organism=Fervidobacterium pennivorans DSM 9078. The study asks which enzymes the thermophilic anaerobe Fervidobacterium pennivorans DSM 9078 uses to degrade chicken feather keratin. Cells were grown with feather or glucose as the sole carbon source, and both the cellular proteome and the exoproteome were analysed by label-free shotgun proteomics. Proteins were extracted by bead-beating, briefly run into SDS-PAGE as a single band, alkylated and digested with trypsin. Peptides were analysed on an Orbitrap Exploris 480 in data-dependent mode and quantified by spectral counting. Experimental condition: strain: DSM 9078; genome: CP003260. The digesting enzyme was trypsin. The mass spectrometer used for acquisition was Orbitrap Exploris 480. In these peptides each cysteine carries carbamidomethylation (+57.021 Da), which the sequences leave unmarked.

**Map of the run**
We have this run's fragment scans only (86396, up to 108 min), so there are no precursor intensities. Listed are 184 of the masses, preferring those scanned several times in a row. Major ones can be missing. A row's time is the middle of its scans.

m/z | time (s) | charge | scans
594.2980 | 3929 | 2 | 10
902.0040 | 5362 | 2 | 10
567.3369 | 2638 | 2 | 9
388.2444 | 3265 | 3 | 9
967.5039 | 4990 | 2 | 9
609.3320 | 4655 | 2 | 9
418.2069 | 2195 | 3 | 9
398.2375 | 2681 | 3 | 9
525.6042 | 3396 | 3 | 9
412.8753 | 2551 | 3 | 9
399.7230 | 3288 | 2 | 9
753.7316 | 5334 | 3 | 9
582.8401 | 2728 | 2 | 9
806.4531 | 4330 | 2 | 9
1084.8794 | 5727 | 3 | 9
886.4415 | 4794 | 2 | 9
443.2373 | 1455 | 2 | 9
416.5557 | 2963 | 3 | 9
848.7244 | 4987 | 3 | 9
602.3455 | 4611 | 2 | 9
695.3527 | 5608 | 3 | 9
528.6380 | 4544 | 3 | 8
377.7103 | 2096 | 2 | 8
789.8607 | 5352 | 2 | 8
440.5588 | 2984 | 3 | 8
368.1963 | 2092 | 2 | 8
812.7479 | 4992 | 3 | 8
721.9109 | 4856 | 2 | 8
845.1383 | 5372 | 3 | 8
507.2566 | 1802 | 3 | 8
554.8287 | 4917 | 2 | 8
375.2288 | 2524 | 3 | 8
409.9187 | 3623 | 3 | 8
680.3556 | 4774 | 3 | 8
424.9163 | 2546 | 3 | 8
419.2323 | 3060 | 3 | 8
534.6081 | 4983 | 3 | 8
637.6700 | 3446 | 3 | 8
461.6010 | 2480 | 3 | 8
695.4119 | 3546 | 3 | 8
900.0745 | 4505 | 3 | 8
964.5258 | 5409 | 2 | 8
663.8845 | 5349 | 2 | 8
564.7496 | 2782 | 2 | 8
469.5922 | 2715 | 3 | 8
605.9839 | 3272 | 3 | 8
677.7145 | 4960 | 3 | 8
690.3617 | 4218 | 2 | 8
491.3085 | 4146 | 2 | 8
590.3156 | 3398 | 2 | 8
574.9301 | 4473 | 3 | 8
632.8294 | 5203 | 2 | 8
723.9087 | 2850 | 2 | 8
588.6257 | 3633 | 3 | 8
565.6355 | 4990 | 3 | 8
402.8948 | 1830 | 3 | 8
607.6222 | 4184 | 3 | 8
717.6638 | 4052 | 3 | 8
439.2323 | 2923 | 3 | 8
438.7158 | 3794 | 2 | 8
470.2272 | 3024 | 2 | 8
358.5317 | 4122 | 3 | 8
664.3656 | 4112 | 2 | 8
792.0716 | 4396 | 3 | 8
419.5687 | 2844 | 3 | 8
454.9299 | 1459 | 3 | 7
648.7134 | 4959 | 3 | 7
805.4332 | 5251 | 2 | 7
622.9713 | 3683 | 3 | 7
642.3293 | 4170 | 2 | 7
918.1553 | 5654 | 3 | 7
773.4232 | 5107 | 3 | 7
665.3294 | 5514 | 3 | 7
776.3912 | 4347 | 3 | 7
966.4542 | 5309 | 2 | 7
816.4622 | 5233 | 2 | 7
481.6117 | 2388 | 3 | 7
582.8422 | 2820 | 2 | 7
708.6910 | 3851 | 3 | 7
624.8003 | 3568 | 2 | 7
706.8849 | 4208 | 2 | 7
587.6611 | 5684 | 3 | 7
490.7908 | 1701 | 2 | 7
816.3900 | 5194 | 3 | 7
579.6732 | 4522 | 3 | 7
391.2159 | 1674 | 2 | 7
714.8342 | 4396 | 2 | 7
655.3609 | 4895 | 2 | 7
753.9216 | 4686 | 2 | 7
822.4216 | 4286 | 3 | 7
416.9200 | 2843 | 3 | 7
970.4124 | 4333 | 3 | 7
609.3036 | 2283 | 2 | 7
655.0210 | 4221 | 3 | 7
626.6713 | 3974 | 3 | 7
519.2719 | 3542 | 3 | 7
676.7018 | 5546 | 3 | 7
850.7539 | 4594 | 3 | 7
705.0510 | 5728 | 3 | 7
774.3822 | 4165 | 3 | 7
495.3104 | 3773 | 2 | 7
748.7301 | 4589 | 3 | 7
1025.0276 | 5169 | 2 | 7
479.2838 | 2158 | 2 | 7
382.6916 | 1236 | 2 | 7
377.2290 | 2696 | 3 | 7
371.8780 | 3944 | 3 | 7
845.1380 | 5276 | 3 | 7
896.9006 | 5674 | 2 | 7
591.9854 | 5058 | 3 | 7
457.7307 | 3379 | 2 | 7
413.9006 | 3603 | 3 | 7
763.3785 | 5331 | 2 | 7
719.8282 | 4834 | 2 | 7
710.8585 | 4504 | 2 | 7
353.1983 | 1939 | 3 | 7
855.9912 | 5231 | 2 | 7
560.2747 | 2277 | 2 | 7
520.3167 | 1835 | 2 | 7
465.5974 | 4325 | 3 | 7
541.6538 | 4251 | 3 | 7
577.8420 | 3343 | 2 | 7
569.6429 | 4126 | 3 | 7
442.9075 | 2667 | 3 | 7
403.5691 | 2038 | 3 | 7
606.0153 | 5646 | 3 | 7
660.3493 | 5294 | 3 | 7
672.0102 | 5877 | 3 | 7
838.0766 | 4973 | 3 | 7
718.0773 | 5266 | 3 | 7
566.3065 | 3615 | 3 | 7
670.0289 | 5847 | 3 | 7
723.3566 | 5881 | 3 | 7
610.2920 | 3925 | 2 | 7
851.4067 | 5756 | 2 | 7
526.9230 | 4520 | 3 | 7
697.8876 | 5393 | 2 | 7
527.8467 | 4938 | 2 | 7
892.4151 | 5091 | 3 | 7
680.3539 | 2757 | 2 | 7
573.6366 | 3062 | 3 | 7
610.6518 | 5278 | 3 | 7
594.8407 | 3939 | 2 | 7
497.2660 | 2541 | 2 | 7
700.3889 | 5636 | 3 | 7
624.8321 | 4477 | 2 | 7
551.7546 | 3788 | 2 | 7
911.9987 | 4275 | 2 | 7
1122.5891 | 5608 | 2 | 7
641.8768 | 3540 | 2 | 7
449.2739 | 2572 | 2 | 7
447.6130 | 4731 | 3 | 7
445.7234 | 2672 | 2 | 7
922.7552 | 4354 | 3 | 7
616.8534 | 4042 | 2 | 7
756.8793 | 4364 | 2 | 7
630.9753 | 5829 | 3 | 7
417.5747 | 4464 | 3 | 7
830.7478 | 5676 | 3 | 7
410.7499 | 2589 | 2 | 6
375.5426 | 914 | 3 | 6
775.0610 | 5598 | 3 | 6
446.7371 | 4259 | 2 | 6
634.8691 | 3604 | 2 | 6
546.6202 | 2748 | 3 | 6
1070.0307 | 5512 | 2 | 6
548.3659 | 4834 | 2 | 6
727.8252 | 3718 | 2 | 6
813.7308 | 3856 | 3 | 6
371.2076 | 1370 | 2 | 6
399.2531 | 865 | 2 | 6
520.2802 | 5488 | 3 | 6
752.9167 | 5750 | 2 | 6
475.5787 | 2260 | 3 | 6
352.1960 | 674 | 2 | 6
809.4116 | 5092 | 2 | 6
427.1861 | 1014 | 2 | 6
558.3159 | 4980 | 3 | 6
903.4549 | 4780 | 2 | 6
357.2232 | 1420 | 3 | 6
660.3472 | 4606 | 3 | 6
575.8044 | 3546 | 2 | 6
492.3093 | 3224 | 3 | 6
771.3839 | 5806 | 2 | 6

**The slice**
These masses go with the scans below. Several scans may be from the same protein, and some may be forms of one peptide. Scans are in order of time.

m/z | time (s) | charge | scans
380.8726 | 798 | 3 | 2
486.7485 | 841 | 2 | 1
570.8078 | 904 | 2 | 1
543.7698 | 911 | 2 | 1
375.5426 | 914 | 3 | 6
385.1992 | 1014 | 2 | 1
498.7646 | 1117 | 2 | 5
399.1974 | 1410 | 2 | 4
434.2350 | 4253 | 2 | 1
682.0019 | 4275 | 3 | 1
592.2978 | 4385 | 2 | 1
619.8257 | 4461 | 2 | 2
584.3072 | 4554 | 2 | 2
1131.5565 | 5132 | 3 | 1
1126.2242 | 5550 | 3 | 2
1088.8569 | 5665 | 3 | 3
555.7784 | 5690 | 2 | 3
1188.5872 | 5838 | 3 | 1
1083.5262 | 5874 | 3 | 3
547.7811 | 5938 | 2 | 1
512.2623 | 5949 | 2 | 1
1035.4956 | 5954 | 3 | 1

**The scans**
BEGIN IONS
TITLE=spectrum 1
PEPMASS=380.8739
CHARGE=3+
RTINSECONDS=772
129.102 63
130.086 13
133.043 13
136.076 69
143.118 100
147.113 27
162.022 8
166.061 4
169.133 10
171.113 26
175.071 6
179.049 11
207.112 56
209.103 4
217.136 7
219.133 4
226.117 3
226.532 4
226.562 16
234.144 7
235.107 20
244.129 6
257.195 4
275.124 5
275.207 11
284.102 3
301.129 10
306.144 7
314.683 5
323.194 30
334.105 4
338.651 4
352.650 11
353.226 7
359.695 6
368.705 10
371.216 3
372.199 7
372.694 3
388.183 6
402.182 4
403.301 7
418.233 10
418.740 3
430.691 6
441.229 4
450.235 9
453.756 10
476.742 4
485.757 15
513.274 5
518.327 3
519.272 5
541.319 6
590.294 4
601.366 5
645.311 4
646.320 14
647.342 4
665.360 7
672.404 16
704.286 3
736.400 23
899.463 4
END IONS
Match: AVAYAM(ox)DKKK
Match confidence: almost certain
Not ruled out: -
Source protein: ABC-type dipeptide transport system, periplasmic component (Ferpe_1837, H9UEE5)
Explained peaks:
y(1)-H2O: 129.102
y(1)-NH3: 130.086
imm Y: 136.076
a(2): 143.118
y(1): 147.113
b(2): 171.113
internal AY-CO: 207.112
internal AY: 235.107
internal DK: 244.129
y(2)-H2O: 257.195
y(2): 275.207
internal AYA: 306.144
internal AM(ox)D: 334.105
y(6)-H2O²⁺: 359.695
y(6)²⁺: 368.705
y(3): 403.301
y(7)-CH4SO²⁺: 418.233
y(7)-H2O²⁺: 441.229
y(7)²⁺: 450.235
y(8)-CH4SO²⁺: 453.756
y(8)-H2O²⁺: 476.742
y(8)²⁺: 485.757
y(4): 518.327
y(5)-CH4SO: 601.366
y(5)-H2O: 647.342
y(5): 665.360
y(6)-CH4SO: 672.404
y(6): 736.400
y(7): 899.463

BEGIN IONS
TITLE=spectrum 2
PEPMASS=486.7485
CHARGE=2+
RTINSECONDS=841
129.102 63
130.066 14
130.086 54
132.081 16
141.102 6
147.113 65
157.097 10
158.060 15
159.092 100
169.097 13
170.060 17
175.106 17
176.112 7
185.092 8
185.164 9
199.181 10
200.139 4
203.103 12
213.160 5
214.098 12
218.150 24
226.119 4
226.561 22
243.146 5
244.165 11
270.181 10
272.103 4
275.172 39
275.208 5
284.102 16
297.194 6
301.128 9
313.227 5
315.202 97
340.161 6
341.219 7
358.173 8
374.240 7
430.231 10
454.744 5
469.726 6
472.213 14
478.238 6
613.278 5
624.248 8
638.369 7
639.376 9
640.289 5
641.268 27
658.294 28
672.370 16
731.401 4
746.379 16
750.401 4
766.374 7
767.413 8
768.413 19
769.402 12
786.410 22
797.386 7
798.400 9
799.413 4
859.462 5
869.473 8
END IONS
Match: WNNKDPAK
Match confidence: almost certain
Not ruled out: -
Source protein: ABC-type dipeptide transport system, periplasmic component (Ferpe_1837, H9UEE5)
Explained peaks:
y(1)-H2O: 129.102
y(1)-NH3: 130.086
internal PA-CO: 141.102
y(1): 147.113
imm W: 159.092
internal PA: 169.097
y(2)-H2O: 200.139
y(2): 218.150
internal NK: 243.146
b(2)-NH3: 284.102
y(3)-H2O: 297.194
b(2): 301.128
y(3): 315.202
internal NKD: 358.173
y(4): 430.231
internal NNKD: 472.213
p-NH3²⁺: 478.238
b(5)-H2O: 640.289
b(5)-NH3: 641.268
b(5): 658.294
y(6): 672.370
y(7): 786.410

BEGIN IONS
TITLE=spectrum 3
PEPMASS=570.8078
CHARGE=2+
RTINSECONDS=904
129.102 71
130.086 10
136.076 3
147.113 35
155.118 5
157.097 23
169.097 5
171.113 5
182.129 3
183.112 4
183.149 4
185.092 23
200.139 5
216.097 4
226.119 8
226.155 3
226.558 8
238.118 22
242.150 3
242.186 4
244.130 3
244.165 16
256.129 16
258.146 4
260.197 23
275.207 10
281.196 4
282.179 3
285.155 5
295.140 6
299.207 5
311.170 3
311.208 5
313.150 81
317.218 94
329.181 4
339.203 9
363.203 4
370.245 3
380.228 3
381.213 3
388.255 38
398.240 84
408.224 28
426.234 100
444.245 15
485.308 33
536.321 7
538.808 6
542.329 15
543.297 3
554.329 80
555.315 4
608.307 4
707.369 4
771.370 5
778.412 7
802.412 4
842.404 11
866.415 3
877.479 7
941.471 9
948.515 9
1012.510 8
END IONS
Match: KAVAYAM(ox)DKK
Match confidence: highly likely
Not ruled out: -
Source protein: ABC-type dipeptide transport system, periplasmic component (Ferpe_1837, H9UEE5)
Explained peaks:
y(1)-H2O: 129.102
y(1)-NH3: 130.086
imm Y: 136.076
y(1): 147.113
b(2)-H2O: 182.129
b(2)-NH3: 183.112
b(2): 200.139
y(2): 275.207
b(3)-H2O: 281.196
b(3)-NH3: 282.179
b(3): 299.207
b(4): 370.245
p-CH4SO²⁺: 538.808
y(5): 608.307
y(6)-CH4SO: 707.369
y(6): 771.370
y(7)-CH4SO: 778.412
b(8)-CH4SO: 802.412
y(7): 842.404
b(8): 866.415
y(8)-CH4SO: 877.479
y(8): 941.471
y(9)-CH4SO: 948.515
y(9): 1012.510

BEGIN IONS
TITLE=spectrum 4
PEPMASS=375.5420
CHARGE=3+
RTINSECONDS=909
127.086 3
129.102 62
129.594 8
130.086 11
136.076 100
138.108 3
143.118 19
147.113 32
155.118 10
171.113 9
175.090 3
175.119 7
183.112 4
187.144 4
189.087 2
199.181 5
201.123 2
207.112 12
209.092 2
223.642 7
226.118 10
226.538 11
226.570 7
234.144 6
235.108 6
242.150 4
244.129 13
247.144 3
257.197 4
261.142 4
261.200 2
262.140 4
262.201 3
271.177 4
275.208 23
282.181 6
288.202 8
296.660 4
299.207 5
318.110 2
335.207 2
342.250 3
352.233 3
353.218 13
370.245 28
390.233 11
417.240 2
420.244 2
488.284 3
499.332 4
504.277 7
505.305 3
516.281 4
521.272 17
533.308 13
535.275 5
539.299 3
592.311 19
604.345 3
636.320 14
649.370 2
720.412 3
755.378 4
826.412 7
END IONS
Against scan 3, the neutral mass is about 16.00 Da lighter. Recurring here: that scan's b(3), b(4), y(1) and y(2). Moved by the same mass: that scan's y(5) to 592.311, y(6) to 755.378, y(7) to 826.412.
Match: KAVAYAMDKK
Match confidence: almost certain
Not ruled out: -
Source protein: ABC-type dipeptide transport system, periplasmic component (Ferpe_1837, H9UEE5)
Explained peaks:
y(1)-H2O: 129.102
y(2)-NH3²⁺: 129.594
y(1)-NH3: 130.086
imm Y: 136.076
y(2)²⁺: 138.108
internal AV-CO: 143.118
y(1): 147.113
internal AV: 171.113
b(2)-NH3: 183.112
internal AY-CO: 207.112
internal AY: 235.108
internal AVA: 242.150
internal DK: 244.129
y(2)-H2O: 257.197
y(4)²⁺: 261.142
y(2): 275.208
b(3)-NH3: 282.181
y(5)²⁺: 296.660
b(3): 299.207
internal AMD: 318.110
a(4): 342.250
b(4)-H2O: 352.233
b(4)-NH3: 353.218
b(4): 370.245
y(3): 390.233
b(5)-NH3: 516.281
y(4): 521.272
b(5): 533.308
y(5): 592.311
b(6): 604.345
y(6): 755.378
y(7): 826.412

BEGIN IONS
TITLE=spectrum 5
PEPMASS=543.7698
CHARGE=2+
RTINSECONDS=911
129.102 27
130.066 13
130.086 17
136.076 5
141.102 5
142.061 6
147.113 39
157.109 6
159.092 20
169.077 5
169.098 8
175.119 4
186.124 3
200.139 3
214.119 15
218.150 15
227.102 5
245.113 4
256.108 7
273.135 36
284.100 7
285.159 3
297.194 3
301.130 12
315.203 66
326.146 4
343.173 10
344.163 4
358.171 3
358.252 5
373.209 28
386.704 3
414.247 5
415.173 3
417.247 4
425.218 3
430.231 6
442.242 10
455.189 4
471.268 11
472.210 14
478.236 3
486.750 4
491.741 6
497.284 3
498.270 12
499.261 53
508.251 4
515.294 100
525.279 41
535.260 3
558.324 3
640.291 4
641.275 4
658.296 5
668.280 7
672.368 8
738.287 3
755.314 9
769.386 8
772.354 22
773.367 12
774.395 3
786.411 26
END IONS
Against scan 2, the neutral mass is about 114.04 Da heavier. Recurring here: that scan's y(1), y(2), y(3), y(4), y(6) and y(7). Shifted by that mass: that scan's b(2) to 415.173 (b(3) here).
Match: NWNNKDPAK
Match confidence: almost certain
Not ruled out: -
Source protein: ABC-type dipeptide transport system, periplasmic component (Ferpe_1837, H9UEE5)
Explained peaks:
y(1)-H2O: 129.102
y(1)-NH3: 130.086
y(1): 147.113
imm W: 159.092
y(2)-H2O: 200.139
y(2): 218.150
a(2): 273.135
b(2)-NH3: 284.100
y(3)-H2O: 297.194
b(2): 301.130
y(3): 315.203
internal NKD: 358.171
b(3): 415.173
y(4): 430.231
y(8)-NH3²⁺: 478.236
y(8)²⁺: 486.750
p-NH3²⁺: 535.260
y(5): 558.324
y(6): 672.368
b(6)-NH3: 755.314
y(7)-NH3: 769.386
y(7): 786.411

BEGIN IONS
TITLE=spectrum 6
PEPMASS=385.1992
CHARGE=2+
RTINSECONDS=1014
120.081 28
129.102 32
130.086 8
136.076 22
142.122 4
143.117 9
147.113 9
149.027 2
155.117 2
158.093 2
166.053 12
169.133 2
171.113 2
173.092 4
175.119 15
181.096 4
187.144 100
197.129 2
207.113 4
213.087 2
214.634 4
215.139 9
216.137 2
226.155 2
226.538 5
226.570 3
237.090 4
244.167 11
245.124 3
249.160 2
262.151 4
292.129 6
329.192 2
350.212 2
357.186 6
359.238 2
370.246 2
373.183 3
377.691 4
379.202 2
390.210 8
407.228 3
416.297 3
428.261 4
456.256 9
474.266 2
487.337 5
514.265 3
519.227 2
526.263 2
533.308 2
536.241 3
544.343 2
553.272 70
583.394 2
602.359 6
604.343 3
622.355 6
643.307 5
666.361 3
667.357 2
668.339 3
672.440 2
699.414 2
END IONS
Match: KAVAYAM(ox)
Match confidence: less likely
Not ruled out: -
Source protein: ABC-type dipeptide transport system, periplasmic component (Ferpe_1837, H9UEE5), if the peptide is right
Explained peaks:
imm Y: 136.076
y(1): 166.053
y(2)-CH4SO: 173.092
y(2): 237.090
b(4): 370.246
b(5): 533.308
b(6): 604.343

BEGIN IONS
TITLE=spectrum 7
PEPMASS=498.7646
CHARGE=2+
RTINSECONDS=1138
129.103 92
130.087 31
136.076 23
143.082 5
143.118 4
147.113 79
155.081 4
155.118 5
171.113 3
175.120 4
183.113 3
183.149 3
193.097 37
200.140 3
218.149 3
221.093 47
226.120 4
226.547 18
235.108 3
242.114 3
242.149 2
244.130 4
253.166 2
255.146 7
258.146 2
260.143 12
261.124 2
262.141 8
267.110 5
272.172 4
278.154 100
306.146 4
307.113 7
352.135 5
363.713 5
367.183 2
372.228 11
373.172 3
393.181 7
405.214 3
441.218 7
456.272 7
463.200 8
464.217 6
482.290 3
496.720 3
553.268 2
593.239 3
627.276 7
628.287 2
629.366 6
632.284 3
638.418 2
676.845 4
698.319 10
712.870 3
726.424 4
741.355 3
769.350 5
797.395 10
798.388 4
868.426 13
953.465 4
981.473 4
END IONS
Against scan 4, the neutral mass is about 128.09 Da lighter. The peaks in common include that scan's y(1). Moved by the same mass: scan 4's y(3) to 262.141 (y(2) here), y(4) to 393.181 (y(3) here), y(5) to 464.217 (y(4) here), y(6) to 627.276 (y(5) here), y(7) to 698.319 (y(6) here).
Match: KAVAYAMDK
Match confidence: almost certain
Not ruled out: -
Source protein: ABC-type dipeptide transport system, periplasmic component (Ferpe_1837, H9UEE5)
Explained peaks:
y(1)-H2O: 129.103
y(1)-NH3: 130.087
imm Y: 136.076
y(1): 147.113
b(2)-NH3: 183.113
b(2): 200.140
internal AVA: 242.149
y(2)-H2O: 244.130
y(2): 262.141
internal AYA: 306.146
y(3): 393.181
internal AVAY: 405.214
y(4): 464.217
y(5): 627.276
y(6): 698.319
y(7): 797.395
y(8): 868.426

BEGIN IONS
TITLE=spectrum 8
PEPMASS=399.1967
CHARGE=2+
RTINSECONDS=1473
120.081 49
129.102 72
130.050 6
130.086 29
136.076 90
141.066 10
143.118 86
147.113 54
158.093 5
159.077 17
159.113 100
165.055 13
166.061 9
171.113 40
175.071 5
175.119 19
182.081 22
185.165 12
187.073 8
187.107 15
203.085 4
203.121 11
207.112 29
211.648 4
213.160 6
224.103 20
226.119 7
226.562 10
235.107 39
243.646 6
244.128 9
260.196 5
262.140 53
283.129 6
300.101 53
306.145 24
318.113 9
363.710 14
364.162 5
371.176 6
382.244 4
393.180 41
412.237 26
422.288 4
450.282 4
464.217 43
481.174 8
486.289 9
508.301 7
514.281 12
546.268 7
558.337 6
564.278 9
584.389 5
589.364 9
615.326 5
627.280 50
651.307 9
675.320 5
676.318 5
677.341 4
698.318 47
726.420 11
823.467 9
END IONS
Against scan 7, the neutral mass is about 199.14 Da lighter. Shared peaks include that scan's y(1), y(2), y(3), y(4), y(5) and y(6).
Match: VAYAMDK
Match confidence: almost certain
Not ruled out: -
Source protein: ABC-type dipeptide transport system, periplasmic component (Ferpe_1837, H9UEE5)
Explained peaks:
y(1)-H2O: 129.102
y(1)-NH3: 130.086
imm Y: 136.076
a(2): 143.118
y(1): 147.113
b(2): 171.113
internal AM: 203.085
internal AY-CO: 207.112
internal AY: 235.107
y(2)-H2O: 244.128
y(2): 262.140
internal AYA: 306.145
internal AMD: 318.113
y(3): 393.180
y(4): 464.217
internal YAMD: 481.174
y(5): 627.280
y(6): 698.318

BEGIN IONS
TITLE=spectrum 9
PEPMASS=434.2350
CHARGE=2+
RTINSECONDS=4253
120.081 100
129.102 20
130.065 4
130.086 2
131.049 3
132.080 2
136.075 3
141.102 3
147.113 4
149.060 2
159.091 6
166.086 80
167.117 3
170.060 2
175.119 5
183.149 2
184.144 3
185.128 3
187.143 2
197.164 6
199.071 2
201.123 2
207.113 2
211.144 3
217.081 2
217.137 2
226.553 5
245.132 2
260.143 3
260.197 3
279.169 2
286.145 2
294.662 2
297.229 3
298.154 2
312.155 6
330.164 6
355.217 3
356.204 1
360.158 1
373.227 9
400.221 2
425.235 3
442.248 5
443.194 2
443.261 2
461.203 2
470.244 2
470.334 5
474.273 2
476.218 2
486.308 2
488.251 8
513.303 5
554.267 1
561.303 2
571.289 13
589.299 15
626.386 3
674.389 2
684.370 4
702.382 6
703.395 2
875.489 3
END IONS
Match: KMIDTLF
Match confidence: almost certain
Not ruled out: -
Source protein: ABC-type dipeptide transport system, periplasmic component (Ferpe_1837, H9UEE5)
Explained peaks:
imm F: 120.081
y(1): 166.086
internal DT-H2O: 199.071
internal DT: 217.081
internal MI-CO: 217.137
internal MI: 245.132
b(2): 260.143
y(2): 279.169
b(5)-H2O²⁺: 286.145
internal IDT-H2O: 312.155
internal IDT: 330.164
b(3)-H2O: 355.217
internal MID: 360.158
b(3): 373.227
internal MIDT: 461.203
b(4)-H2O: 470.244
b(4): 488.251
a(5): 561.303
b(5)-H2O: 571.289
b(5): 589.299
a(6): 674.389
b(6)-H2O: 684.370
b(6): 702.382

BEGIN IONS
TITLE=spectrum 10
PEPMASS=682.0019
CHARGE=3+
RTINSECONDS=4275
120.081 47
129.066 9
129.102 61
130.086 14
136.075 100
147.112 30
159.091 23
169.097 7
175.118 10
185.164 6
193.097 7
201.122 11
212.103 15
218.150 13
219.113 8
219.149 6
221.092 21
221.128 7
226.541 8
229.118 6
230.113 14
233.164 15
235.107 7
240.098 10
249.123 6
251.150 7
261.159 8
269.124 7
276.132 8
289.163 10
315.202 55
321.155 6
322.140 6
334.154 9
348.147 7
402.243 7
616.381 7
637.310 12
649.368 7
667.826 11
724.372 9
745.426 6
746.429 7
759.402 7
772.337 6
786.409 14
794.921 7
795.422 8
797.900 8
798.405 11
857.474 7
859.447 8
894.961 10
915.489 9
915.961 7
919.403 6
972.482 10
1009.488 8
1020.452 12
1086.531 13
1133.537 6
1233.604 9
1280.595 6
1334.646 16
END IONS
Compared with scan 5, the neutral mass is about 957.46 Da heavier. Recurring here: that scan's y(1), y(2), y(3) and y(7).
Match: YGTQFITFNWNNKDPAK
Match confidence: almost certain
Not ruled out: -
Source protein: ABC-type dipeptide transport system, periplasmic component (Ferpe_1837, H9UEE5)
Explained peaks:
imm F: 120.081
y(1)-H2O: 129.102
y(1)-NH3: 130.086
imm Y: 136.075
y(1): 147.112
imm W: 159.091
internal PA: 169.097
a(2): 193.097
y(2)-NH3: 201.122
internal TQ-H2O: 212.103
y(2): 218.150
b(2): 221.092
internal TF-CO: 221.128
internal TQ: 230.113
internal FI-CO: 233.164
internal TF: 249.123
internal FI: 261.159
internal QF: 276.132
y(3): 315.202
b(3): 322.140
y(11)²⁺: 667.826
y(12)²⁺: 724.372
y(7): 786.409
y(13)²⁺: 797.900
y(13)²⁺+i: 798.405
y(8): 972.482
y(9): 1086.531
y(10): 1233.604
y(11): 1334.646

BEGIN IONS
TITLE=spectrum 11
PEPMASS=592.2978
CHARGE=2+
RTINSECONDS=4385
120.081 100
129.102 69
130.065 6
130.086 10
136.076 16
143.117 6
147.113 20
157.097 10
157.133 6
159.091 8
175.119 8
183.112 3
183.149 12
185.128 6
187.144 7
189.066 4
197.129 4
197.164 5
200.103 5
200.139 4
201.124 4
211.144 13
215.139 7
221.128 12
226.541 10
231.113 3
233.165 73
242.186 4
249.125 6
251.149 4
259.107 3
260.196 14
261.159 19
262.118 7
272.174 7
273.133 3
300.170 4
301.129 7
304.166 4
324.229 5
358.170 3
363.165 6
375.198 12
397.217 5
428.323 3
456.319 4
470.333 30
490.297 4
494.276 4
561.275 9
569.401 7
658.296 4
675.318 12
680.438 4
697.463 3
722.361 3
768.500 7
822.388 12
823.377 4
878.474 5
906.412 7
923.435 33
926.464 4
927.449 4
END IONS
Match: FITFNWNNK
Match confidence: almost certain
Not ruled out: -
Source protein: ABC-type dipeptide transport system, periplasmic component (Ferpe_1837, H9UEE5)
Explained peaks:
imm F: 120.081
y(1)-H2O: 129.102
y(1)-NH3: 130.086
y(1): 147.113
imm W: 159.091
internal IT-CO: 187.144
internal IT-H2O: 197.129
internal IT: 215.139
a(2): 233.165
b(2): 261.159
internal FN: 262.118
internal NW-CO: 273.133
internal NW: 301.129
y(3)-NH3: 358.170
internal TFN: 363.165
y(3): 375.198
y(4): 561.275
y(5)-NH3: 658.296
y(5): 675.318
y(6): 822.388
b(7)-NH3: 906.412
b(7): 923.435

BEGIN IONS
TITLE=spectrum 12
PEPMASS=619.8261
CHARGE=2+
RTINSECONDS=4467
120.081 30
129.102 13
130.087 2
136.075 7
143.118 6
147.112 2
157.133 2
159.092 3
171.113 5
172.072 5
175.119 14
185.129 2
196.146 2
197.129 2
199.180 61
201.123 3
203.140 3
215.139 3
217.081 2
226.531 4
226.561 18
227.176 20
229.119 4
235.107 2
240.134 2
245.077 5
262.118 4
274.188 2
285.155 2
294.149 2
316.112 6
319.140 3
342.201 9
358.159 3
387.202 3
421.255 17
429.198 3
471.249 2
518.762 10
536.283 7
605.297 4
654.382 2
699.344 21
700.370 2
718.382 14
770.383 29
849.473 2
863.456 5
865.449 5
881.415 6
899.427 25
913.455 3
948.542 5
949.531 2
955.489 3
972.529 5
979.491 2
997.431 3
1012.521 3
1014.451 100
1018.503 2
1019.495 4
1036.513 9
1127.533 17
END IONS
Match: KM(ox)IDTLFNGLA
Match confidence: highly likely
Not ruled out: -
Source protein: ABC-type dipeptide transport system, periplasmic component (Ferpe_1837, H9UEE5)
Explained peaks:
imm F: 120.081
y(2)-H2O: 185.129
y(2): 203.140
b(5)-H2O²⁺: 294.149
b(9)²⁺: 518.762
b(5): 605.297
b(6)-CH4SO: 654.382
b(6)-H2O: 700.370
b(6): 718.382
b(7): 865.449
b(8): 979.491
b(9)-H2O: 1018.503
b(9)-NH3: 1019.495
b(9): 1036.513

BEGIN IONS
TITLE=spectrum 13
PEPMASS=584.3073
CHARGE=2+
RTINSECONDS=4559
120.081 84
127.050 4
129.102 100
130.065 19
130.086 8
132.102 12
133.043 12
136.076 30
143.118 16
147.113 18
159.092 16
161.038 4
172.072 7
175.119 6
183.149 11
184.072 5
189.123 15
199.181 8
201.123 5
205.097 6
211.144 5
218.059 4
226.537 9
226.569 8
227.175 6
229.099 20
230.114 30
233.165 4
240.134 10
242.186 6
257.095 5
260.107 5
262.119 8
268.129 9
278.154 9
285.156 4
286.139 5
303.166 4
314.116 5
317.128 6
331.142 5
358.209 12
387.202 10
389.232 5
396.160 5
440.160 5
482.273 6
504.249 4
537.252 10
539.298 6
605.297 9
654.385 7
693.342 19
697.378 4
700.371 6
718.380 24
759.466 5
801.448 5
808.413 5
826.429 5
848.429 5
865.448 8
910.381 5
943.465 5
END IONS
Compared with scan 12, this peptide measures about 71.04 Da lighter. Shared peaks include that scan's b(5), b(6) and b(7). Moved by the same mass: scan 12's y(2) to 132.102 (y(1) here).
Match: KM(ox)IDTLFNGL
Match confidence: almost certain
Not ruled out: -
Source protein: ABC-type dipeptide transport system, periplasmic component (Ferpe_1837, H9UEE5)
Explained peaks:
imm F: 120.081
y(1): 132.102
y(2): 189.123
y(3)-H2O: 285.156
y(3)-NH3: 286.139
y(3): 303.166
b(4): 504.249
b(5): 605.297
b(6)-CH4SO: 654.385
b(6)-H2O: 700.371
b(6): 718.380
b(7)-CH4SO: 801.448
b(7)-NH3: 848.429
b(7): 865.448

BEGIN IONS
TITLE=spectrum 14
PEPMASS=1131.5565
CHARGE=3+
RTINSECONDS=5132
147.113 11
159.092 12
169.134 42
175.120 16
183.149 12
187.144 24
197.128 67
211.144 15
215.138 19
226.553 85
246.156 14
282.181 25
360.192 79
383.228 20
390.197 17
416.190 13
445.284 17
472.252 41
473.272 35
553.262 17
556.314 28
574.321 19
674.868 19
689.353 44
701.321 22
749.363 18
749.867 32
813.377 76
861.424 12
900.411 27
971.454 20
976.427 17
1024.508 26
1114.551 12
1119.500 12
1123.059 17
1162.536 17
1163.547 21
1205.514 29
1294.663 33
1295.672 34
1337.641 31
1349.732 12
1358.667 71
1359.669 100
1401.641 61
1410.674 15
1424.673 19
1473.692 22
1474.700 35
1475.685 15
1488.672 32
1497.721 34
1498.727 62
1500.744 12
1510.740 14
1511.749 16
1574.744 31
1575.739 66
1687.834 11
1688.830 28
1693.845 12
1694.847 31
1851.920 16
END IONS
Match: KKM(ox)IDTLFNGLAIEQWSPVSM(ox)ASPYYNEK
Match confidence: highly likely
Not ruled out: -
Source protein: ABC-type dipeptide transport system, periplasmic component (Ferpe_1837, H9UEE5)
Explained peaks:
y(1): 147.113
imm W: 159.092
y(3): 390.197
y(4): 553.262
b(12)²⁺: 674.868
y(12)²⁺: 701.321
y(6): 813.377
y(7): 900.411
y(8): 971.454
y(10): 1205.514
y(12)-CH4SO: 1337.641
y(12): 1401.641
y(13)-CH4SO: 1424.673
y(13): 1488.672
Probably co-isolated: TIPVYITDPVSVDEM(ox)IPEAR, 2+, precursor 1131.07. Ions: y(1) 175.120, b(2) 215.138, y(2) 246.156, y(4) 472.252, b(5) 574.321, y(10) 1162.536, y(12) 1358.667, y(13) 1473.692, y(14) 1574.744

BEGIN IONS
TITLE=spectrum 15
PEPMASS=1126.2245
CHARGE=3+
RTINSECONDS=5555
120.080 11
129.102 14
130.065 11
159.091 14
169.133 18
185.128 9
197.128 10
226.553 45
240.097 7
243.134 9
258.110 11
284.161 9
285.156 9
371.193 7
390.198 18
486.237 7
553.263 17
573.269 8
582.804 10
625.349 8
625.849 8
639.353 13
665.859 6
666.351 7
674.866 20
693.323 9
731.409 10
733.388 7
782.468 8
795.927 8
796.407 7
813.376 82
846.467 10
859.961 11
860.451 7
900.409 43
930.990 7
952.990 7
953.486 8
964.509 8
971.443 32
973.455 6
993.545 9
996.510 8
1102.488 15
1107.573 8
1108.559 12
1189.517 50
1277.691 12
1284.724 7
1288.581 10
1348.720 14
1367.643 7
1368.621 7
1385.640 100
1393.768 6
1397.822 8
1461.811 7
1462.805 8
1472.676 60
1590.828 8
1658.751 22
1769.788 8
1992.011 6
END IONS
Compared with scan 14, this peptide measures about 16.00 Da lighter. Shared peaks include scan 14's b(12)²⁺, y(3), y(4), y(6), y(7) and y(8). Shifted by that mass, divided by the ion's charge: that scan's y(10) to 1189.517, y(12) to 1385.640, y(12)²⁺ to 693.323, y(13) to 1472.676.
Match: KKM(ox)IDTLFNGLAIEQWSPVSMASPYYNEK
Match confidence: almost certain
Not ruled out: -
Source protein: ABC-type dipeptide transport system, periplasmic component (Ferpe_1837, H9UEE5)
Explained peaks:
imm F: 120.080
b(2)²⁺: 129.102
imm W: 159.091
internal PV-CO: 169.133
internal LA: 185.128
internal PV: 197.128
internal EQ-H2O: 240.097
internal IE: 243.134
internal EQ: 258.110
internal SPV: 284.161
internal NGL: 285.156
internal IEQ: 371.193
y(3): 390.198
internal PVSMA: 486.237
y(4): 553.263
internal PVSMAS: 573.269
b(10)²⁺: 582.804
b(11)²⁺: 639.353
b(12)-H2O²⁺: 665.859
b(12)-NH3²⁺: 666.351
b(12)²⁺: 674.866
y(12)²⁺: 693.323
b(13)²⁺: 731.409
b(6): 733.388
b(14)²⁺: 795.927
y(6): 813.376
b(7): 846.467
b(15)²⁺: 859.961
y(7): 900.409
b(16)²⁺: 952.990
b(16)²⁺+i: 953.486
y(8): 971.443
b(8): 993.545
b(17)²⁺: 996.510
y(9): 1102.488
b(9): 1107.573
y(10): 1189.517
b(11): 1277.691
b(12)-CH4SO: 1284.724
y(11): 1288.581
b(12): 1348.720
y(12)-H2O: 1367.643
y(12)-NH3: 1368.621
y(12): 1385.640
b(13): 1461.811
b(13)+i: 1462.805
y(13): 1472.676
b(14): 1590.828
y(14): 1658.751
y(15)-NH3: 1769.788
b(17): 1992.011

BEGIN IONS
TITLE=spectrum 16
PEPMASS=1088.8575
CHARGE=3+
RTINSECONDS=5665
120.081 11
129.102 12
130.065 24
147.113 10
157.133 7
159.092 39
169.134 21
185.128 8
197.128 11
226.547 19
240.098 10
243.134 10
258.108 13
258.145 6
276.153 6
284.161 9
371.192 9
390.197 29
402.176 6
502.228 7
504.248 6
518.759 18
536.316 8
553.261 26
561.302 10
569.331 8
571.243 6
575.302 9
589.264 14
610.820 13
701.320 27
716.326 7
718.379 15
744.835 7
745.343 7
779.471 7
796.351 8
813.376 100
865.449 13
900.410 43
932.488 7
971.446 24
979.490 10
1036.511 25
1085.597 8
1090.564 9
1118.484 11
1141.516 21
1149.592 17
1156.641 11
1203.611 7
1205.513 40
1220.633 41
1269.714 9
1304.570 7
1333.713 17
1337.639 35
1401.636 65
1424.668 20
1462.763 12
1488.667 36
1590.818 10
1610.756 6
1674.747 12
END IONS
Against scan 15, the neutral mass is about 112.10 Da lighter. Recurring here: that scan's y(3), y(4), y(6), y(7) and y(8).
Match: KM(ox)IDTLFNGLAIEQWSPVSM(ox)ASPYYNEK
Match confidence: almost certain
Not ruled out: -
Source protein: ABC-type dipeptide transport system, periplasmic component (Ferpe_1837, H9UEE5)
Explained peaks:
imm F: 120.081
y(1)-H2O: 129.102
y(1): 147.113
internal LA-CO: 157.133
imm W: 159.092
internal PV-CO: 169.134
internal LA: 185.128
internal PV: 197.128
internal EQ-H2O: 240.098
internal IE: 243.134
internal EQ: 258.108
y(2)-H2O: 258.145
y(2): 276.153
internal SPV: 284.161
internal IEQ: 371.192
y(3): 390.197
internal QWS: 402.176
b(4): 504.248
b(9)²⁺: 518.759
y(4): 553.261
b(10)²⁺: 575.302
internal PVSM(ox)AS: 589.264
b(11)²⁺: 610.820
y(12)²⁺: 701.320
y(5): 716.326
b(6): 718.379
y(13)²⁺: 744.835
y(6)-NH3: 796.351
y(6): 813.376
b(7): 865.449
y(7): 900.410
y(8): 971.446
b(8): 979.490
b(9): 1036.511
b(10)-CH4SO: 1085.597
y(9): 1118.484
y(10)-CH4SO: 1141.516
b(10): 1149.592
b(11)-CH4SO: 1156.641
b(11)-NH3: 1203.611
y(10): 1205.513
b(11): 1220.633
b(12)-CH4SO: 1269.714
y(11): 1304.570
b(12): 1333.713
y(12)-CH4SO: 1337.639
y(12): 1401.636
y(13)-CH4SO: 1424.668
b(13): 1462.763
y(13): 1488.667
b(14): 1590.818
y(14)-CH4SO: 1610.756
y(14): 1674.747

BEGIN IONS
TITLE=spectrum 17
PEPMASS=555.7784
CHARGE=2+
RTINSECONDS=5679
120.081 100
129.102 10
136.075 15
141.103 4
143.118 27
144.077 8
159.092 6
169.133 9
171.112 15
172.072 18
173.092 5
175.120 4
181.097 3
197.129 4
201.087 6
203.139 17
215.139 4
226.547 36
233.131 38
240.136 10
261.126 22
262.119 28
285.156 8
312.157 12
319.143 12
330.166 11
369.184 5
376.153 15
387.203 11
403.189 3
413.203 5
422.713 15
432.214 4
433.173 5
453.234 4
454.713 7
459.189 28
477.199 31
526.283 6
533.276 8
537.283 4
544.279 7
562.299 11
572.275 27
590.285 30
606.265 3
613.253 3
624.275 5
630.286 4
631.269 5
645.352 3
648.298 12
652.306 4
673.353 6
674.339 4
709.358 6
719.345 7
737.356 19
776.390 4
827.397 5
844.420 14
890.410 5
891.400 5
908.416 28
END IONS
Against scan 12, the neutral mass is about 128.10 Da lighter. Recurring here: scan 12's y(2). Moved by the same mass: scan 12's b(5) to 477.199 (b(4) here), b(6) to 590.285 (b(5) here), b(7) to 737.356 (b(6) here), b(9) to 908.416 (b(8) here).
Match: M(ox)IDTLFNGLA
Match confidence: almost certain
Not ruled out: -
Source protein: ABC-type dipeptide transport system, periplasmic component (Ferpe_1837, H9UEE5)
Explained peaks:
imm F: 120.081
internal GL-CO: 143.118
internal NG-CO: 144.077
internal GL: 171.112
internal NG: 172.072
b(2)-CH4SO: 197.129
y(2): 203.139
internal TL: 215.139
a(2): 233.131
b(2): 261.126
internal FN: 262.119
internal NGL: 285.156
b(3)-CH4SO: 312.157
internal IDT: 330.166
b(3): 376.153
b(4)-CH4SO: 413.203
b(4)-H2O: 459.189
b(4): 477.199
b(5)-CH4SO: 526.283
b(5)-H2O: 572.275
b(5): 590.285
b(6)-CH4SO: 673.353
a(6): 709.358
b(6)-H2O: 719.345
b(6): 737.356
b(8)-CH4SO: 844.420
b(8)-H2O: 890.410
b(8): 908.416

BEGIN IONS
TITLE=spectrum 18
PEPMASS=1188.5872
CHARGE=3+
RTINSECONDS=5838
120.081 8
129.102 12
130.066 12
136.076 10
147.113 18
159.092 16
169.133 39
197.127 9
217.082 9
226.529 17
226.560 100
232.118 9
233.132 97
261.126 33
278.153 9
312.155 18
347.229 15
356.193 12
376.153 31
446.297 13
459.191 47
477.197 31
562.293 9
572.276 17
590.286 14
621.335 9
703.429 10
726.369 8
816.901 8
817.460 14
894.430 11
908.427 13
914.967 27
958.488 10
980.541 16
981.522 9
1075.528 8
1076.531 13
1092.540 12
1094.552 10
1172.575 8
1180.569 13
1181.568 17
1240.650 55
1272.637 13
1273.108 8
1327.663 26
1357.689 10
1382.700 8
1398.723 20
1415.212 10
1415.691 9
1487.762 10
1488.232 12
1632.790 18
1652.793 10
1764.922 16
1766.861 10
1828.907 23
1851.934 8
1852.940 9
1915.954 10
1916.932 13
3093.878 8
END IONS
Compared with scan 17, this peptide measures about 2453.20 Da heavier. Shared peaks include scan 17's b(2), b(3), b(4), b(5) and b(8).
Match: M(ox)IDTLFNGLAIEQWSPVSM(ox)ASPYYNEKVTVK
Match confidence: almost certain
Not ruled out: -
Source protein: ABC-type dipeptide transport system, periplasmic component (Ferpe_1837, H9UEE5)
Explained peaks:
imm F: 120.081
y(1)-H2O: 129.102
imm Y: 136.076
y(1): 147.113
imm W: 159.092
b(2)-CH4SO: 197.127
internal DT: 217.082
a(2): 233.132
b(2): 261.126
b(3)-CH4SO: 312.155
y(3): 347.229
internal NGLA: 356.193
b(3): 376.153
y(4): 446.297
b(4)-H2O: 459.191
b(4): 477.197
a(5): 562.293
b(5)-H2O: 572.276
b(5): 590.286
y(6): 703.429
y(14)²⁺: 816.901
b(8): 908.427
y(16)²⁺: 914.967
y(17)²⁺: 958.488
y(8): 980.541
b(10)-NH3: 1075.528
b(10): 1092.540
y(10): 1240.650
y(11): 1327.663
y(12): 1398.723
y(26)²⁺: 1487.762
y(14): 1632.790
y(16)-CH4SO: 1764.922
y(16): 1828.907
y(17): 1915.954

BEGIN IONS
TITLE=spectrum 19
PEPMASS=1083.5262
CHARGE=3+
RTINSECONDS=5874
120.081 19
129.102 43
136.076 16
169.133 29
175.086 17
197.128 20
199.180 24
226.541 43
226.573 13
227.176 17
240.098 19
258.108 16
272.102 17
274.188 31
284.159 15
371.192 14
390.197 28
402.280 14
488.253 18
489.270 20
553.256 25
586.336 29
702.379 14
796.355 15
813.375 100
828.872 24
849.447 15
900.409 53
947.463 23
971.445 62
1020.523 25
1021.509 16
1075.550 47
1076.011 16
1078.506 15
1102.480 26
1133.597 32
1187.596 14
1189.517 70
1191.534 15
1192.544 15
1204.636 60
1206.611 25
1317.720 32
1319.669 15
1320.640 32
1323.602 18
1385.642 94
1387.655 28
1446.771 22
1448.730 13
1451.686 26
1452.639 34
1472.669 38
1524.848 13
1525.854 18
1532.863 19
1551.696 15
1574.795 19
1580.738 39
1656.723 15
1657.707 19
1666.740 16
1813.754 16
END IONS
Compared with scan 16, the neutral mass is about 15.99 Da lighter. The peaks in common include that scan's y(3), y(4), y(6), y(7) and y(8). Moved by the same mass: scan 16's b(4) to 488.253, b(6) to 702.379, b(7) to 849.447, b(9) to 1020.523, b(10) to 1133.597.
Match: KMIDTLFNGLAIEQW(ox)SPVSMASPYYNEK
Match confidence: almost certain
Not ruled out: -
Source protein: ABC-type dipeptide transport system, periplasmic component (Ferpe_1837, H9UEE5)
Explained peaks:
imm F: 120.081
y(1)-H2O: 129.102
imm Y: 136.076
internal PV-CO: 169.133
internal PV: 197.128
internal EQ-H2O: 240.098
internal EQ: 258.108
internal SPV: 284.159
internal IEQ: 371.192
y(3): 390.197
b(4): 488.253
y(4): 553.256
b(6): 702.379
y(6)-NH3: 796.355
y(6): 813.375
y(14)-H2O²⁺: 828.872
b(7): 849.447
y(7): 900.409
y(8): 971.445
b(9): 1020.523
b(18)-H2O²⁺: 1021.509
y(9): 1102.480
b(10): 1133.597
b(11)-NH3: 1187.596
y(10): 1189.517
b(11): 1204.636
b(12): 1317.720
y(12): 1385.642
b(13): 1446.771
y(13): 1472.669
y(14)-H2O: 1656.723
y(14)-NH3: 1657.707

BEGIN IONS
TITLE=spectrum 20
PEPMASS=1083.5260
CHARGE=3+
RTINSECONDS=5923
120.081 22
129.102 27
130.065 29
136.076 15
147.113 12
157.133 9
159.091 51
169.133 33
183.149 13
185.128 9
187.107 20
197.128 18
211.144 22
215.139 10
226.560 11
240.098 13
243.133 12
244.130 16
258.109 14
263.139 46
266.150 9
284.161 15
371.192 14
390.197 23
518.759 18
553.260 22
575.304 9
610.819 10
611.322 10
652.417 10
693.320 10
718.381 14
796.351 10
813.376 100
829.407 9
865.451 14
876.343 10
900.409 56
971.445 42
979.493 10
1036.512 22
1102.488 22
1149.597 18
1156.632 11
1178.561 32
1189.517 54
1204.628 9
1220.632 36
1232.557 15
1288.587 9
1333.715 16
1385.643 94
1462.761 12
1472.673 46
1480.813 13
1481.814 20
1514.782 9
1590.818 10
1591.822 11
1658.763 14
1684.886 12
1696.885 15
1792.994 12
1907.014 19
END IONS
The same precursor as scan 19. A modification may sit on another residue here, which would move the fragments between the two sites. Shared peaks include that scan's y(4), y(6), y(7), y(8), y(9), y(10), y(12) and y(13).
Match: KM(ox)IDTLFNGLAIEQWSPVSMASPYYNEK
Match confidence: almost certain
Not ruled out: -
Source protein: ABC-type dipeptide transport system, periplasmic component (Ferpe_1837, H9UEE5)
Explained peaks:
imm F: 120.081
y(1)-H2O: 129.102
imm Y: 136.076
y(1): 147.113
internal LA-CO: 157.133
imm W: 159.091
internal PV-CO: 169.133
internal LA: 185.128
internal VS: 187.107
internal PV: 197.128
internal TL: 215.139
internal EQ-H2O: 240.098
internal IE: 243.133
internal EQ: 258.109
internal SPV-H2O: 266.150
internal SPV: 284.161
internal IEQ: 371.192
y(3): 390.197
b(9)²⁺: 518.759
y(4): 553.260
b(10)²⁺: 575.304
b(11)²⁺: 610.819
b(11)²⁺+i: 611.322
y(12)²⁺: 693.320
b(6): 718.381
y(6)-NH3: 796.351
y(6): 813.376
b(7): 865.451
y(7): 900.409
y(8): 971.445
b(8): 979.493
b(9): 1036.512
y(9): 1102.488
b(10): 1149.597
b(11)-CH4SO: 1156.632
y(10): 1189.517
b(11): 1220.632
y(11): 1288.587
b(12): 1333.715
y(12): 1385.643
b(13): 1462.761
y(13): 1472.673
b(14): 1590.818
b(14)+i: 1591.822
y(14): 1658.763

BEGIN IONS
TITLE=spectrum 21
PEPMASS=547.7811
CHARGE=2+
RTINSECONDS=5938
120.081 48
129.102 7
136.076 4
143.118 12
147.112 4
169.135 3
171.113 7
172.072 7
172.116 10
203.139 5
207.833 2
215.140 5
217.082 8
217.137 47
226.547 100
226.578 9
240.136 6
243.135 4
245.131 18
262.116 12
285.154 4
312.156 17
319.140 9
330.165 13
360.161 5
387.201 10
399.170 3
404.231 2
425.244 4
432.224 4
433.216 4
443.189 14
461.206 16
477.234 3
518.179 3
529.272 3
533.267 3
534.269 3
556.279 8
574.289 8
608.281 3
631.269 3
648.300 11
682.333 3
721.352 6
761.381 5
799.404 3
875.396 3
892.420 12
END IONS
Compared with scan 17, the neutral mass is about 15.99 Da lighter. Recurring here: that scan's y(2). Shifted by that mass: that scan's b(2) to 245.131, b(3) to 360.161, b(4) to 461.206, b(5) to 574.289, b(6) to 721.352.
Match: MIDTLFNGLA
Match confidence: almost certain
Not ruled out: -
Source protein: ABC-type dipeptide transport system, periplasmic component (Ferpe_1837, H9UEE5)
Explained peaks:
imm F: 120.081
y(2): 203.139
a(2): 217.137
b(2): 245.131
internal NGL: 285.154
internal IDT-H2O: 312.156
internal FNG: 319.140
internal IDT: 330.165
b(3): 360.161
internal LFNG: 432.224
b(4): 461.206
internal DTLF: 477.234
b(5)-H2O: 556.279
b(5): 574.289
b(6): 721.352
b(8)-NH3: 875.396
b(8): 892.420

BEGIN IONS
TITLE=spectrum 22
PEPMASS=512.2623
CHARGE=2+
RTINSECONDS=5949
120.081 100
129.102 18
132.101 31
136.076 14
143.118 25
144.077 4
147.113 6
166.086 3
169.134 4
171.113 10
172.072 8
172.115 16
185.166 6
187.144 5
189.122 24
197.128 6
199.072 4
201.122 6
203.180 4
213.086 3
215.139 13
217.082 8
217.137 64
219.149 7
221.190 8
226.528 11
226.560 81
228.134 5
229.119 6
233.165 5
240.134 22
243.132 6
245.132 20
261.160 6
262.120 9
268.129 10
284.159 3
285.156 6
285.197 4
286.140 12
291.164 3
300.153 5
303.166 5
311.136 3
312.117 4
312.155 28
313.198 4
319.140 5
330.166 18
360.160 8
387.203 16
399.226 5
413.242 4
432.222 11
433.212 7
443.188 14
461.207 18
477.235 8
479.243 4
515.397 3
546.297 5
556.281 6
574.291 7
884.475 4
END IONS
Compared with scan 21, this peptide measures about 71.04 Da lighter. The peaks in common include scan 21's b(2), b(3), b(4) and b(5). Shifted by that mass: that scan's y(2) to 132.101 (y(1) here).
Match: MIDTLFNGL
Match confidence: almost certain
Not ruled out: -
Source protein: ABC-type dipeptide transport system, periplasmic component (Ferpe_1837, H9UEE5)
Explained peaks:
imm F: 120.081
y(1): 132.101
internal NG-CO: 144.077
y(2)-H2O: 171.113
internal NG: 172.072
internal TL-CO: 187.144
y(2): 189.122
internal TL-H2O: 197.128
internal DT-H2O: 199.072
internal ID-CO: 201.122
internal TL: 215.139
internal DT: 217.082
a(2): 217.137
internal ID: 229.119
internal LF-CO: 233.165
b(2): 245.132
internal LF: 261.160
internal FN: 262.120
y(3)-H2O: 285.156
y(3)-NH3: 286.140
y(3): 303.166
internal IDT-H2O: 312.155
internal FNG: 319.140
internal IDT: 330.166
b(3): 360.160
y(4)-H2O: 432.222
y(4)-NH3: 433.212
b(4)-H2O: 443.188
b(4): 461.207
internal DTLF: 477.235
y(5)-NH3: 546.297
b(5)-H2O: 556.281
b(5): 574.291

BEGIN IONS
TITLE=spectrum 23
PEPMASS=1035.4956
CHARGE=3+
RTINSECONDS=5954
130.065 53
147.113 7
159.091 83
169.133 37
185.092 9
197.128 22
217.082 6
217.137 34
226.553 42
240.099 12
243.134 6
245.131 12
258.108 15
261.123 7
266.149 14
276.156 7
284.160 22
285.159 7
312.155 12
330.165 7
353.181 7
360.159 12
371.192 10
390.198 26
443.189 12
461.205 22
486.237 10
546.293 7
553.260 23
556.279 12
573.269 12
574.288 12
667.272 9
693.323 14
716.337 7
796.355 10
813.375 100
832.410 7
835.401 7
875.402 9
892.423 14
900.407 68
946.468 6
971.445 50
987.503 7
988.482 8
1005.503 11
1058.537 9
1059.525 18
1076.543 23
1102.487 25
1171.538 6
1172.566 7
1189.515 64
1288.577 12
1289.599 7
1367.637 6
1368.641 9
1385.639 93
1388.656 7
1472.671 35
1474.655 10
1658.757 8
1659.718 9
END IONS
Compared with scan 21, the neutral mass is about 2009.92 Da heavier. Shared peaks include scan 21's b(2), b(3), b(4), b(5) and b(8).
Match: MIDTLFNGLAIEQWSPVSMASPYYNEK
Match confidence: almost certain
Not ruled out: -
Source protein: ABC-type dipeptide transport system, periplasmic component (Ferpe_1837, H9UEE5)
Explained peaks:
y(1): 147.113
imm W: 159.091
internal PV-CO: 169.133
internal SP: 185.092
internal PV: 197.128
internal DT: 217.082
a(2): 217.137
internal EQ-H2O: 240.099
internal IE: 243.134
b(2): 245.131
internal EQ: 258.108
internal PY: 261.123
internal SPV-H2O: 266.149
y(2): 276.156
internal SPV: 284.160
internal IDT-H2O: 312.155
internal IDT: 330.165
internal IEQ-H2O: 353.181
b(3): 360.159
internal IEQ: 371.192
y(3): 390.198
b(4): 461.205
internal PVSMA: 486.237
a(5): 546.293
y(4): 553.260
b(5)-H2O: 556.279
internal PVSMAS: 573.269
b(5): 574.288
internal PYYNE: 667.272
y(12)²⁺: 693.323
y(6)-NH3: 796.355
y(6): 813.375
b(7): 835.401
b(8)-NH3: 875.402
b(8): 892.423
y(7): 900.407
y(8): 971.445
b(9)-H2O: 987.503
b(9)-NH3: 988.482
b(9): 1005.503
b(10)-H2O: 1058.537
b(10)-NH3: 1059.525
b(10): 1076.543
y(9): 1102.487
y(10): 1189.515
y(11): 1288.577
y(12)-H2O: 1367.637
y(12)-H2O+i: 1368.641
y(12): 1385.639
y(13): 1472.671
y(14): 1658.757

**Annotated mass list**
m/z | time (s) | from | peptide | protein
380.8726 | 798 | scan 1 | AVAYAM(ox)DKKK | ABC-type dipeptide transport system, periplasmic component (H9UEE5)
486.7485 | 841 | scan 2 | WNNKDPAK | ABC-type dipeptide transport system, periplasmic component (H9UEE5)
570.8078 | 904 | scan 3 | KAVAYAM(ox)DKK | ABC-type dipeptide transport system, periplasmic component (H9UEE5)
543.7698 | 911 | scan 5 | NWNNKDPAK | ABC-type dipeptide transport system, periplasmic component (H9UEE5)
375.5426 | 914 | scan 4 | KAVAYAMDKK | ABC-type dipeptide transport system, periplasmic component (H9UEE5)
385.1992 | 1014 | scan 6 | KAVAYAM(ox) (only a guess) | ABC-type dipeptide transport system, periplasmic component (H9UEE5), if the peptide is right
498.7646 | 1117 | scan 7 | KAVAYAMDK | ABC-type dipeptide transport system, periplasmic component (H9UEE5)
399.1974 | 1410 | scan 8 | VAYAMDK | ABC-type dipeptide transport system, periplasmic component (H9UEE5)
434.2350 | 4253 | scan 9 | KMIDTLF | ABC-type dipeptide transport system, periplasmic component (H9UEE5)
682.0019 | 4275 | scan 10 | YGTQFITFNWNNKDPAK | ABC-type dipeptide transport system, periplasmic component (H9UEE5)
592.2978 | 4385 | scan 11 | FITFNWNNK | ABC-type dipeptide transport system, periplasmic component (H9UEE5)
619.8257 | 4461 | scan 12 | KM(ox)IDTLFNGLA | ABC-type dipeptide transport system, periplasmic component (H9UEE5)
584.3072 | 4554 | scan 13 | KM(ox)IDTLFNGL | ABC-type dipeptide transport system, periplasmic component (H9UEE5)
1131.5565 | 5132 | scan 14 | KKM(ox)IDTLFNGLAIEQWSPVSM(ox)ASPYYNEK | ABC-type dipeptide transport system, periplasmic component (H9UEE5)
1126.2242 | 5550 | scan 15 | KKM(ox)IDTLFNGLAIEQWSPVSMASPYYNEK | ABC-type dipeptide transport system, periplasmic component (H9UEE5)
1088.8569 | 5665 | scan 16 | KM(ox)IDTLFNGLAIEQWSPVSM(ox)ASPYYNEK | ABC-type dipeptide transport system, periplasmic component (H9UEE5)
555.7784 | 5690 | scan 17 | M(ox)IDTLFNGLA | ABC-type dipeptide transport system, periplasmic component (H9UEE5)
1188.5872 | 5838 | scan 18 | M(ox)IDTLFNGLAIEQWSPVSM(ox)ASPYYNEKVTVK | ABC-type dipeptide transport system, periplasmic component (H9UEE5)
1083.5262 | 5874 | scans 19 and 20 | KMIDTLFNGLAIEQW(ox)SPVSMASPYYNEK | ABC-type dipeptide transport system, periplasmic component (H9UEE5)
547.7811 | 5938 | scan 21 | MIDTLFNGLA | ABC-type dipeptide transport system, periplasmic component (H9UEE5)
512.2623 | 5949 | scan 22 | MIDTLFNGL | ABC-type dipeptide transport system, periplasmic component (H9UEE5)
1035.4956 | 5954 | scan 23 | MIDTLFNGLAIEQWSPVSMASPYYNEK | ABC-type dipeptide transport system, periplasmic component (H9UEE5)

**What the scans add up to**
- Scans 1, 2, 3, 4, 5, 7, 8, 9, 10, 11, 12, 13, 14, 15, 16, 17, 18, 19, 20, 21, 22 and 23: 17 peptides of ABC-type dipeptide transport system, periplasmic component (Ferpe_1837, H9UEE5). These scans cover residues 301-317 and 328-369 of its 577 residues. Scan 6 may belong here too.